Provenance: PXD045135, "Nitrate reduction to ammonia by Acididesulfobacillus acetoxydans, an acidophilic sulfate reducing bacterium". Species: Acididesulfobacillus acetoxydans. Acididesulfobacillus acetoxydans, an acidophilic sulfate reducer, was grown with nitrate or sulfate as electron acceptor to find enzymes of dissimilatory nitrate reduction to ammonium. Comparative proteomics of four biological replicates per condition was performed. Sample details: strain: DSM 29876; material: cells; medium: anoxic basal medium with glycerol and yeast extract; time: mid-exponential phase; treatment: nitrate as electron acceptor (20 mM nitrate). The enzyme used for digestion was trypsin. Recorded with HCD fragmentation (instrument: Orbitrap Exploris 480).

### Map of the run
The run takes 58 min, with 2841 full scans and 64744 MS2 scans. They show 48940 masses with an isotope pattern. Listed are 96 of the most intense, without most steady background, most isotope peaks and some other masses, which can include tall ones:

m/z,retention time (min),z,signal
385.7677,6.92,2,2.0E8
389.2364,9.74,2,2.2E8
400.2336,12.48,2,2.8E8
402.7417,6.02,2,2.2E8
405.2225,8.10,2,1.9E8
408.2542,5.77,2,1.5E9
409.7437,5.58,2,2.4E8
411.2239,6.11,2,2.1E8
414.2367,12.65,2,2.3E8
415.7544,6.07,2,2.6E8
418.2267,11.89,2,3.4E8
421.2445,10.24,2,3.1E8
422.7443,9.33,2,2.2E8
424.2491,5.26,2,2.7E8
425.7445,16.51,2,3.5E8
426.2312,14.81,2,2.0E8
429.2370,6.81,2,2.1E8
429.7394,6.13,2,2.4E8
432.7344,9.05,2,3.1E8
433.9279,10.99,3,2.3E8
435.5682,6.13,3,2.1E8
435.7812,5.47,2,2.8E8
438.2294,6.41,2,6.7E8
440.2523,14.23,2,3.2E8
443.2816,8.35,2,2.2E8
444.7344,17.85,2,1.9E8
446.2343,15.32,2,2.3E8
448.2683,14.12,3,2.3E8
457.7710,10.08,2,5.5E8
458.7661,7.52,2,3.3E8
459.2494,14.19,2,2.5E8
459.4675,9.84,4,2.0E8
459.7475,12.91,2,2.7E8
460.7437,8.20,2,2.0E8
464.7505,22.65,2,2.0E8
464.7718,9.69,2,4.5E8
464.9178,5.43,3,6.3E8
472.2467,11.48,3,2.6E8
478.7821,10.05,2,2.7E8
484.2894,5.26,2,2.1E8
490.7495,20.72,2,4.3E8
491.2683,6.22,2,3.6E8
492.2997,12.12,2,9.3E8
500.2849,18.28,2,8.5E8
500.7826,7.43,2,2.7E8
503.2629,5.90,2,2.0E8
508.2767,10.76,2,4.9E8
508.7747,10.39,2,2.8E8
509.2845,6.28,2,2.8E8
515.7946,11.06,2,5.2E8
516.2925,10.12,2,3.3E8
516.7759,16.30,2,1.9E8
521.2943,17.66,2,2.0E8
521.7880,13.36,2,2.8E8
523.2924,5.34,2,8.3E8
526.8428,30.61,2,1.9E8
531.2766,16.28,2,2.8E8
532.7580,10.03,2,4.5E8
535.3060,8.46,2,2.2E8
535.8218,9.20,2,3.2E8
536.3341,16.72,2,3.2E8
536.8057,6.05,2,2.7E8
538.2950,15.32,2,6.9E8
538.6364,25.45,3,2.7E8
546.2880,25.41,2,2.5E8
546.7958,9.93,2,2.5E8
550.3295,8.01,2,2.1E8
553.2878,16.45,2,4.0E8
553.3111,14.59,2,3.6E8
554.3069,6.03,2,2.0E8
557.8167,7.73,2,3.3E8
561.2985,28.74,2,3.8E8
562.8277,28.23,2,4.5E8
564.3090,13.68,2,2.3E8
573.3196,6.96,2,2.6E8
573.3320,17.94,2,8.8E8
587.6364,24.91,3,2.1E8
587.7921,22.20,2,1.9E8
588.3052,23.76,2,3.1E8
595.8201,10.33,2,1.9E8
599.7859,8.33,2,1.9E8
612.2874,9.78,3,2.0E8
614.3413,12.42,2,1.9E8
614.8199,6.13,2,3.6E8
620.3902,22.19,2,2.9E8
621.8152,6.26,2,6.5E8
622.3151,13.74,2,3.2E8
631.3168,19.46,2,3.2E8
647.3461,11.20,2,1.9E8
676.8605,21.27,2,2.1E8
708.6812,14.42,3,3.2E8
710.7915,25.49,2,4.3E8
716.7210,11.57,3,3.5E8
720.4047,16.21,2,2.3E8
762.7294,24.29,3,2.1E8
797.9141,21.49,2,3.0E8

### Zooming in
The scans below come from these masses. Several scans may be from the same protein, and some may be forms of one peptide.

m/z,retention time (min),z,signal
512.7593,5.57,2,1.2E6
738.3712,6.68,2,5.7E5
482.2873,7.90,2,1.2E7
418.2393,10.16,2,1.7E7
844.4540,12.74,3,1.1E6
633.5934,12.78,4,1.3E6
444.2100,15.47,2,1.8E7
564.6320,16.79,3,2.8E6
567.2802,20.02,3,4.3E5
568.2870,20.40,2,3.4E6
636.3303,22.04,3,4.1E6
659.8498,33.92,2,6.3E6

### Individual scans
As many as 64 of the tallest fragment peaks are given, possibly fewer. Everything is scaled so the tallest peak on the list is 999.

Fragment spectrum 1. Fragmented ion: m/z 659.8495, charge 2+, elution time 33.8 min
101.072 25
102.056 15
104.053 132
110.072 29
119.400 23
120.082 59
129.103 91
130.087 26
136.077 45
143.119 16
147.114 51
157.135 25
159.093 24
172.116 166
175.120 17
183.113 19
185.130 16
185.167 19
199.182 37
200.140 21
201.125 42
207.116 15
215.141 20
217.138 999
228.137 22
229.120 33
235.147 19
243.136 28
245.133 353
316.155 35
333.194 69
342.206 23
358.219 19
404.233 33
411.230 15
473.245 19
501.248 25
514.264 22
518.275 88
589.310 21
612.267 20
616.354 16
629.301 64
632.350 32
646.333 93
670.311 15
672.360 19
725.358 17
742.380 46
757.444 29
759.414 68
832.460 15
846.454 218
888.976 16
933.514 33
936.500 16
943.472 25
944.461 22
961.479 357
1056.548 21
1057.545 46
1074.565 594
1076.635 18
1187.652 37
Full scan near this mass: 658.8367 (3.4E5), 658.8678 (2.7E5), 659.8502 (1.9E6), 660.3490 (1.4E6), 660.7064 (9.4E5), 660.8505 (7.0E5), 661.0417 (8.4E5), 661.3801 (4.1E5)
Assigned peaks:
- y1+, 147.114
- y2+, 333.194
- y3+, 404.233
- y4+, 518.275
- y5+, 646.333
- y6+, 759.414
- y7+, 846.454
- y8+, 961.479
- y9+, 1074.565
- y10+, 1187.652
- b2+, 245.133
- b3+, 358.219
- b4+, 473.245
- y1-H2O+, 129.103
- y1-NH3+, 130.087
- y4-NH3+, 501.248
- y8-H2O+, 943.472
- y8-NH3+, 944.461
- y9-H2O+, 1056.548
- y9-NH3+, 1057.545
- a2+, 217.138
- internal-SL-H2O, 183.113
- internal-SL, 201.125
- internal-LD, 229.120
- internal-LDS, 316.155
- internal-ILD, 342.206
- immonium Q, 101.072
- immonium M, 104.053
- immonium W, 159.093
Top candidate: MILDSLQNAWK - very strong

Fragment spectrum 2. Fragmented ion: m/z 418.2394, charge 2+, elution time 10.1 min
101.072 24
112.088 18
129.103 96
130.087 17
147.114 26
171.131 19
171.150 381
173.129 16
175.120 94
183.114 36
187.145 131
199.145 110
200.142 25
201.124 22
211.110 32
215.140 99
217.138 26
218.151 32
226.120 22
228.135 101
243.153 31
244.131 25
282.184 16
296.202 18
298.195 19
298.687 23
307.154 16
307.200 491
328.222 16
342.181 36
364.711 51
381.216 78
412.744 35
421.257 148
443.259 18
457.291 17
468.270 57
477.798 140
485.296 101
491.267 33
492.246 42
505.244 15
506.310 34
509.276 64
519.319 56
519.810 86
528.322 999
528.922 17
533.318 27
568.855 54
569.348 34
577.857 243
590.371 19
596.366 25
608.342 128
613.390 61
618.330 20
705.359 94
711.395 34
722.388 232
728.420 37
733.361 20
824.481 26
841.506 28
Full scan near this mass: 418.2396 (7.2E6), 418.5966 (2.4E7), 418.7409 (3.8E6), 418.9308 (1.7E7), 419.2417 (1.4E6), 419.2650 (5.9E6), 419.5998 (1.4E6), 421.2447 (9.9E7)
Assigned peaks:
- y1+, 147.114
- y2+, 218.151
- y3+, 381.216
- y4+, 509.276
- y5+, 608.342
- y6+, 722.388
- b2+, 228.135
- b5+, 618.330
- y1-H2O+, 129.103
- y1-NH3+, 130.087
- y2-NH3+, 201.124
- y4-H2O+, 491.267
- y4-NH3+, 492.246
- y6-NH3+, 705.359
- b2-NH3+, 211.110
- a2+, 200.142
- immonium Q, 101.072
Top candidate: INVQYAK - very strong
Probable second peptide in the scan: VVTLLDKPGRR (3+, m/z 418.60): y1+ 175.120, b2+ 199.145, y4+ 485.296, y5+ 613.390, y6+ 728.420, y7+ 841.506

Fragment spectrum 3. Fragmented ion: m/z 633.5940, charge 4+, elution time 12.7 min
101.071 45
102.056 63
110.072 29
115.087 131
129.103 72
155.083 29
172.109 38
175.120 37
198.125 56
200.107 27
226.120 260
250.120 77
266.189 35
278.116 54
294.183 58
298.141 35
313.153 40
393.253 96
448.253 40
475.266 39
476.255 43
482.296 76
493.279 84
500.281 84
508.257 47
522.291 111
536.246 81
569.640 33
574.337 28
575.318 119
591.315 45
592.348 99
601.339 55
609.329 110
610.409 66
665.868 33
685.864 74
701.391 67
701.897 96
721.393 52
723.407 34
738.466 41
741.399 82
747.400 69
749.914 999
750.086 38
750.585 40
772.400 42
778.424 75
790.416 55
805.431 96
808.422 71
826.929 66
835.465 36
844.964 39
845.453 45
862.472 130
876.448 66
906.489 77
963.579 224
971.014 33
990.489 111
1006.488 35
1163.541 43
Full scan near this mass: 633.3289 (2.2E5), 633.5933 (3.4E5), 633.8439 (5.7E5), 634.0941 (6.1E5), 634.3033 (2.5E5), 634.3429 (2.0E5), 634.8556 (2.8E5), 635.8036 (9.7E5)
Assigned peaks:
- y5+, 610.409
- y7+, 738.466
- y9+, 963.579
- y9++, 482.296
- y11++, 601.339
- y12++, 665.868
- y13++, 701.391
- y14++, 749.914
- y14+++, 500.281
- y16++, 862.472
- y16+++, 575.318
- b2+, 200.107
- b5+, 493.279
- b6+, 592.348
- b7+, 721.393
- b8+, 808.422
- y1-H2O+, 129.103
- y14-NH3++, 741.399
- y15-NH3++, 805.431
- b5-H2O+, 475.266
- b5-NH3+, 476.255
- b6-H2O+, 574.337
- b8-H2O+, 790.416
- a1+, 101.071
- a2+, 172.109
- internal-PQ-CO, 198.125
- internal-PQ, 226.120
- internal-PPV, 294.183
- internal-PAE, 298.141
- internal-SPQ, 313.153
- internal-PPVV, 393.253
- internal-PPVVE, 522.291
- internal-PAETH, 536.246
- internal-PPVVES, 609.329
- immonium E, 102.056
- immonium H, 110.072
- y13++ M+1, 701.897
Top candidate: QAPPVVESPQPAETHPQGAPPLRK - strong

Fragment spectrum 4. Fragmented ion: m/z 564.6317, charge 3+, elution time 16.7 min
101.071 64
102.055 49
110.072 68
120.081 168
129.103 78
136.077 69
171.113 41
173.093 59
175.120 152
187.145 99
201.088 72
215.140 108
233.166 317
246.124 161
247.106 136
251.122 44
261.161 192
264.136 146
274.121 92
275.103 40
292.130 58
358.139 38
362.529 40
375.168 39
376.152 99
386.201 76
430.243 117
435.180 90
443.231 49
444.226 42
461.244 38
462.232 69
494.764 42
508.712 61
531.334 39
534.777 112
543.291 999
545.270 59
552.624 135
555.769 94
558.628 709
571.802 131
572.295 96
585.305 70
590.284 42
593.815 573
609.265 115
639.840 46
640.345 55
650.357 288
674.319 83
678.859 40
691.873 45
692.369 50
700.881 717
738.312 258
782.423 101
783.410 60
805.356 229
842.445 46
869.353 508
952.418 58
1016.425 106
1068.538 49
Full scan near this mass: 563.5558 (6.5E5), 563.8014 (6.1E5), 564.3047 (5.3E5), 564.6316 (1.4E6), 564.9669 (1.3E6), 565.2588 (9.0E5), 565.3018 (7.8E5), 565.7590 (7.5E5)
Assigned peaks:
- y1+, 175.120
- y4+, 531.334
- y7++, 430.243
- y8++, 494.764
- y9++, 543.291
- y10++, 593.815
- y11++, 650.357
- y12++, 700.881
- b2+, 292.130
- y7-NH3+, 842.445
- y9-NH3+, 1068.538
- y9-NH3++, 534.777
- y10-NH3++, 585.305
- y12-H2O++, 691.873
- y12-NH3++, 692.369
- b2-H2O+, 274.121
- b2-NH3+, 275.103
- b3-H2O+, 375.168
- b3-NH3+, 376.152
- b5-NH3+, 590.284
- a1+, 101.071
- a2+, 264.136
- p-H2O+++, 558.628
- internal-EA-CO, 173.093
- internal-TL-CO, 187.145
- internal-EA, 201.088
- internal-TL, 215.140
- immonium E, 102.055
- immonium Y, 136.077
Top candidate: QYTLTPEAQESLRR - very strong
Probable second peptide in the scan: LFMEM[Oxidation]SAER (2+, m/z 565.26): b2+ 261.161, y4+ 462.232, y5+ 609.265, y6+ 738.312, y7+ 869.353, y8+ 1016.425

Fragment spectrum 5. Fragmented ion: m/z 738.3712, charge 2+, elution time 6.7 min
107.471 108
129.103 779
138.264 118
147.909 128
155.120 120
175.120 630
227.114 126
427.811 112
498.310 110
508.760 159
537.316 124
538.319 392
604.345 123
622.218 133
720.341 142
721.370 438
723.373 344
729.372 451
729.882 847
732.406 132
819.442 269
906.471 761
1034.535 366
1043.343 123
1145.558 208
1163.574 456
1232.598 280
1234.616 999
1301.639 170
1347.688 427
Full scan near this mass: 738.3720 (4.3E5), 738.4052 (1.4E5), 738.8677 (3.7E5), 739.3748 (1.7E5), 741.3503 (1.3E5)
Assigned peaks: none
Top candidate: no peptide assigned

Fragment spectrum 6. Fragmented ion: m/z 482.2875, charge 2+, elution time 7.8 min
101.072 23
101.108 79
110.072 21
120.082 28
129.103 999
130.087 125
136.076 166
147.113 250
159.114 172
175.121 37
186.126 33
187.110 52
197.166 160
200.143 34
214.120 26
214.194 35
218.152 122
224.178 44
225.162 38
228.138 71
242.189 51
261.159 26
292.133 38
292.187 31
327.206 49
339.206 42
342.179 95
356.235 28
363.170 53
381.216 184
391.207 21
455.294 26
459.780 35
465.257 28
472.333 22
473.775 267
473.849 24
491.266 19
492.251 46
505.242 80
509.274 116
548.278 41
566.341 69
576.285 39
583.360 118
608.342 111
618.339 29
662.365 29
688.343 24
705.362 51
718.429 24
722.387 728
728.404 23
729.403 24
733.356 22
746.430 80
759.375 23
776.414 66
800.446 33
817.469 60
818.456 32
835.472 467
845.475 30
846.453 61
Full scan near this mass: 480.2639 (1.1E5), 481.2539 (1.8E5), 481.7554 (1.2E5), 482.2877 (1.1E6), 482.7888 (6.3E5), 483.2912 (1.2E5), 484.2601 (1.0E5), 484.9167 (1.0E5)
Compared with scan 2, the neutral mass is about 128.10 Da heavier. Recurring here: scan 2's y1+, y2+, y3+, y4+, y5+ and y6+. Moved by the same mass: that scan's b2+ to 356.235 (b3+ here), b5+ to 746.430 (b6+ here).
Assigned peaks:
- y1+, 147.113
- y2+, 218.152
- y3+, 381.216
- y4+, 509.274
- y5+, 608.342
- y6+, 722.387
- y7+, 835.472
- b2+, 242.189
- b3+, 356.235
- b4+, 455.294
- b5+, 583.360
- b5++, 292.187
- b6+, 746.430
- b7+, 817.469
- y1-H2O+, 129.103
- y1-NH3+, 130.087
- y2-H2O+, 200.143
- y4-H2O+, 491.266
- y4-NH3+, 492.251
- y6-NH3+, 705.362
- y7-NH3+, 818.456
- b2-H2O+, 224.178
- b2-NH3+, 225.162
- b3-NH3+, 339.206
- b5-NH3+, 566.341
- b6-H2O+, 728.404
- b6-NH3+, 729.403
- b7-NH3+, 800.446
- a1+, 101.108
- a2+, 214.194
- a6+, 718.429
- p-NH3++, 473.775
- internal-NV-CO, 186.126
- internal-NV, 214.120
- internal-IN, 228.138
- internal-QY, 292.133
- internal-INV, 327.206
- internal-NVQ, 342.179
- internal-QYA, 363.170
- internal-NVQY, 505.242
- immonium Q, 101.072
- immonium Y, 136.076
Top candidate: KINVQYAK - very strong

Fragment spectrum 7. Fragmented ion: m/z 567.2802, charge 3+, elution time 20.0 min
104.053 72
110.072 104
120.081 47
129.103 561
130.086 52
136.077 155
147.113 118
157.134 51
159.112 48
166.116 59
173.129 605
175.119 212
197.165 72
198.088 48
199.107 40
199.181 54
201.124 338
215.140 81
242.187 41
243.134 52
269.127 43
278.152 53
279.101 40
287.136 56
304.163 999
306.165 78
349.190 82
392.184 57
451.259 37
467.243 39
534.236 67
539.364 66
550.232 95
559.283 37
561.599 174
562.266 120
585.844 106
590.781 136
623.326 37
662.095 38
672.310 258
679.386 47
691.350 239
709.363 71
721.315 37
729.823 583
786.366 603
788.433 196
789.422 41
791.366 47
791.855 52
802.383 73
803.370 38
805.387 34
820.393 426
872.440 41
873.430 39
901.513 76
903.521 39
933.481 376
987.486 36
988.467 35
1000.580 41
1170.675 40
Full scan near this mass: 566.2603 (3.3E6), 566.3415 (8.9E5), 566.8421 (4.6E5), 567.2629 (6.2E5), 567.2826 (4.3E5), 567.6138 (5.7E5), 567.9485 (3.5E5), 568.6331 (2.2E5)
Assigned peaks:
- y1+, 175.119
- y2++, 166.116
- y6+, 805.387
- y8++, 534.236
- y9++, 590.781
- y10++, 672.310
- y11++, 729.823
- y12++, 786.366
- b2+, 242.187
- y11-NH3++, 721.315
- p-NH3+++, 561.599
- internal-LDY, 392.184
- immonium M, 104.053
- immonium Y, 136.077
Top candidate: KLDYLMMSEEERR - very strong
Probable second peptide in the scan: SLIENEVAMK (2+, m/z 567.30): y1+ 147.113, b2+ 201.124, y2+ 278.152, y3+ 349.190, y6+ 691.350, y7+ 820.393, y8+ 933.481, b9+ 987.486

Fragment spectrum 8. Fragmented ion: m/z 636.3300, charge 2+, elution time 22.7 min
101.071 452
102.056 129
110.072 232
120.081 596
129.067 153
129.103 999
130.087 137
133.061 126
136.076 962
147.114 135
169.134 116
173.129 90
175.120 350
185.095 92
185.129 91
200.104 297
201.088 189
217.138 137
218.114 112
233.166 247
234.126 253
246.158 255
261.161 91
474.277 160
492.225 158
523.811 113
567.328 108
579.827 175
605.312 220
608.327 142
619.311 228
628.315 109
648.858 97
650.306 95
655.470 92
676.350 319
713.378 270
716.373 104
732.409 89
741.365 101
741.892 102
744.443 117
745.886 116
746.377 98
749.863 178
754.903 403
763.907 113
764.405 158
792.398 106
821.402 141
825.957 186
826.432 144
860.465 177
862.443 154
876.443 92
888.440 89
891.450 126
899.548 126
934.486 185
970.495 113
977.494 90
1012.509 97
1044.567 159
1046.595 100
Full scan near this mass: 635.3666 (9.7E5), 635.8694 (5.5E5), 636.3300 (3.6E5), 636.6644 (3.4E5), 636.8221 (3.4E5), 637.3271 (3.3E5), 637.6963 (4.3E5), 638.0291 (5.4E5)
Assigned peaks: none
Top candidate: no peptide assigned

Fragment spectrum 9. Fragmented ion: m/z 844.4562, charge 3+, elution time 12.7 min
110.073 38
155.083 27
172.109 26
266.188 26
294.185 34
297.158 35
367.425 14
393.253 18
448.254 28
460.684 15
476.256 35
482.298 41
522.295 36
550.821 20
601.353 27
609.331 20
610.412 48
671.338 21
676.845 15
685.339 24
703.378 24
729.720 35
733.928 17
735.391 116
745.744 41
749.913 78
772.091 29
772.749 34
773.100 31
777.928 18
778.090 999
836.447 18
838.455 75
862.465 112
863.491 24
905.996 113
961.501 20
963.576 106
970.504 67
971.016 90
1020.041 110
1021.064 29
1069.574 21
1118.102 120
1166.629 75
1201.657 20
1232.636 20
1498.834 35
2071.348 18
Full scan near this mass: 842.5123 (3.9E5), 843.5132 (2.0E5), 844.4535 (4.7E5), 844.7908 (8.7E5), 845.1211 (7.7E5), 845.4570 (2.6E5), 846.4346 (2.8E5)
The same neutral mass as scan 3, in a different charge state and at about the same time. Recurring here: that scan's y5+, y9+, y9++, y11++, y14++ and y16++.
Assigned peaks:
- y5+, 610.412
- y9+, 963.576
- y9++, 482.298
- y10++, 550.821
- y11+, 1201.657
- y11++, 601.353
- y14+, 1498.834
- y14++, 749.913
- y16++, 862.465
- y17++, 905.996
- y18++, 970.504
- y19++, 1020.041
- y20++, 1069.574
- y21++, 1118.102
- y22++, 1166.629
- y22+++, 778.090
- b3+, 297.158
- y18-H2O++, 961.501
- b5-NH3+, 476.256
- b7-H2O+, 703.378
- a2+, 172.109
- p-H2O+++, 838.455
- internal-PPVV, 393.253
- internal-PPVVE, 522.295
- internal-PPVVES, 609.331
- immonium H, 110.073
Top candidate: QAPPVVESPQPAETHPQGAPPLRK - very strong

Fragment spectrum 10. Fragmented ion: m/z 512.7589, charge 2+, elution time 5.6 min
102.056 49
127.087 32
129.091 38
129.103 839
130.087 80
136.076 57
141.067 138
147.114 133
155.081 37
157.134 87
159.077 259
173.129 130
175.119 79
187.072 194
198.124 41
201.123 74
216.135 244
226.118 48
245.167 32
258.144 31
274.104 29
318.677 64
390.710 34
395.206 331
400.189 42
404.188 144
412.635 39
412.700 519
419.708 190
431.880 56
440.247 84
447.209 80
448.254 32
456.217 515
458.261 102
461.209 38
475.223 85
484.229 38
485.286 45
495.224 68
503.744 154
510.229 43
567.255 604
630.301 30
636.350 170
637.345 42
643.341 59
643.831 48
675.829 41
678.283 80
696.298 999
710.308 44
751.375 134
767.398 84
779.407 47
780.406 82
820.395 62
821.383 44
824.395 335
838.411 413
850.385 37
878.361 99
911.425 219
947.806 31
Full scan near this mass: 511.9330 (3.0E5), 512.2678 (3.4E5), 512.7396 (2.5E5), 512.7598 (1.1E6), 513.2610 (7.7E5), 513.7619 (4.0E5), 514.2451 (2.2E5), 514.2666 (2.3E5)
Assigned peaks:
- y1+, 175.119
- y3+, 395.206
- y4+, 510.229
- y5+, 567.255
- y6+, 696.298
- y7+, 824.395
- y7++, 412.700
- y8+, 911.425
- y8++, 456.217
- b2+, 201.123
- b4+, 458.261
- b5++, 258.144
- b6+, 630.301
- b8+, 850.385
- y6-H2O+, 678.283
- y7-NH3++, 404.188
- y8-H2O++, 447.209
- b4-H2O+, 440.247
- a2+, 173.129
- p-H2O++, 503.744
- internal-EG-CO, 159.077
- internal-EG, 187.072
- internal-SK-H2O, 198.124
- internal-SK, 216.135
- immonium E, 102.056
- immonium Y, 136.076
Top candidate: LSKEGDYGR - very strong

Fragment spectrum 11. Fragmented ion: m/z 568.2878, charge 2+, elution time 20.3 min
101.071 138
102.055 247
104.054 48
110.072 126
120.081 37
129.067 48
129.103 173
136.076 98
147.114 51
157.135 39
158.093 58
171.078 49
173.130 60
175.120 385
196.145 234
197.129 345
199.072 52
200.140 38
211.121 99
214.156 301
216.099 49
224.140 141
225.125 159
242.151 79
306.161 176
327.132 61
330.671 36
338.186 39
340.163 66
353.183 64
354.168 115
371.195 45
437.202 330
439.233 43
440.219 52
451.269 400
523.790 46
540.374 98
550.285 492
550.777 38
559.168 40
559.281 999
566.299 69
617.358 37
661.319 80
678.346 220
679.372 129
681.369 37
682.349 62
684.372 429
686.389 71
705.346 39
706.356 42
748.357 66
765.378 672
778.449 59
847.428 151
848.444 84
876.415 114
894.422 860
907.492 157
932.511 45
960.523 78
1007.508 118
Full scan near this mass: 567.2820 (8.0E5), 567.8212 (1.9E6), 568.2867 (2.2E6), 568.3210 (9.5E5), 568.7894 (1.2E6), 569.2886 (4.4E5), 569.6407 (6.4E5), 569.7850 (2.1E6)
Assigned peaks:
- y1+, 175.120
- y2+, 306.161
- y3+, 437.202
- y4+, 550.285
- y5+, 678.346
- y6+, 765.378
- y7+, 894.422
- y8+, 1007.508
- b2+, 242.151
- b3+, 371.195
- y1-NH3+, 158.093
- y5-NH3+, 661.319
- y6-NH3+, 748.357
- y7-H2O+, 876.415
- b2-H2O+, 224.140
- b2-NH3+, 225.125
- b3-H2O+, 353.183
- b3-NH3+, 354.168
- b4-H2O+, 440.219
- b6-NH3+, 682.349
- a1+, 101.071
- a2+, 214.156
- p-H2O++, 559.281
- internal-SQ, 216.099
- immonium E, 102.055
- immonium M, 104.054
Top candidate: QLESQLMMR - very strong

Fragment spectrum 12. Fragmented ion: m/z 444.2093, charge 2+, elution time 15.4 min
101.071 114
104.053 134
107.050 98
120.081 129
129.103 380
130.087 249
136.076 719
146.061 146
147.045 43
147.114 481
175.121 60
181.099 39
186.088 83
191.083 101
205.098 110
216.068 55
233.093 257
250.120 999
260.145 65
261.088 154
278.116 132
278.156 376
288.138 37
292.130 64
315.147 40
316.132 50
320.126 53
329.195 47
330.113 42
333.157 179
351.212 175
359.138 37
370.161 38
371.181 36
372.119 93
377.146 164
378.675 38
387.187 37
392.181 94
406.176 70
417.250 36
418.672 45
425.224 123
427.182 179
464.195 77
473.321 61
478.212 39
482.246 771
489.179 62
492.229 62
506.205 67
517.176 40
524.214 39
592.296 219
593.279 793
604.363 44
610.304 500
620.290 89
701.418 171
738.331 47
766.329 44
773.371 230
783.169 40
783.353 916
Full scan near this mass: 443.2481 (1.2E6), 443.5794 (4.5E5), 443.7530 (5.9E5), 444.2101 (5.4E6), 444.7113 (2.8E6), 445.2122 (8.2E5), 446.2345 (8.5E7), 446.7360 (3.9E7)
Assigned peaks:
- y1+, 147.114
- y2+, 278.156
- y3+, 425.224
- y4+, 482.246
- y5+, 610.304
- y6+, 773.371
- y6++, 387.187
- b2+, 278.116
- b3+, 406.176
- y1-H2O+, 129.103
- y1-NH3+, 130.087
- y2-H2O+, 260.145
- y5-NH3+, 593.279
- y6-NH3++, 378.675
- b2-NH3+, 261.088
- a2+, 250.120
- internal-QG, 186.088
- internal-GF, 205.098
- internal-YQ, 292.130
- internal-QGF, 333.157
- immonium Q, 101.071
- immonium M, 104.053
- immonium F, 120.081
- immonium Y, 136.076
Top candidate: NYQGFMK - very strong

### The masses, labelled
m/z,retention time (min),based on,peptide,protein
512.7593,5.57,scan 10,LSKEGDYGR,secY
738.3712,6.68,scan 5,unknown,-
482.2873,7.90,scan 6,KINVQYAK,secY
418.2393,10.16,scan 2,INVQYAK,secY
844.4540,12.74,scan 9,QAPPVVESPQPAETHPQGAPPLRK,"ATPase, AAA-type, core (A0A8S0X5U7)"
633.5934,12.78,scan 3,QAPPVVESPQPAETHPQGAPPLRK,"ATPase, AAA-type, core (A0A8S0X5U7)"
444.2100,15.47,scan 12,NYQGFMK,secY
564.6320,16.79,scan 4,QYTLTPEAQESLRR,"ATPase, AAA-type, core (A0A8S0X5U7)"
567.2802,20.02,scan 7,KLDYLMMSEEERR,PD-(D/E)XK nuclease family transposase (A0A8S0W5I3)
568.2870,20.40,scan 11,QLESQLMMR,secY
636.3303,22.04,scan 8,unknown,-
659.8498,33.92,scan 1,MILDSLQNAWK,secY

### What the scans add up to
- Scans 1, 2, 6, 10, 11 and 12: 6 peptides of Protein translocase subunit SecY (secY, A0A8S0WWB5). These scans cover residues 1-11, 99-107, 235-242 and 413-428 of its 428 residues.
- Scans 3, 4 and 9: 2 peptides of ATPase, AAA-type, core (DEACI_2611, A0A8S0X5U7). These scans cover residues 12-35 and 258-271 of its 328 residues.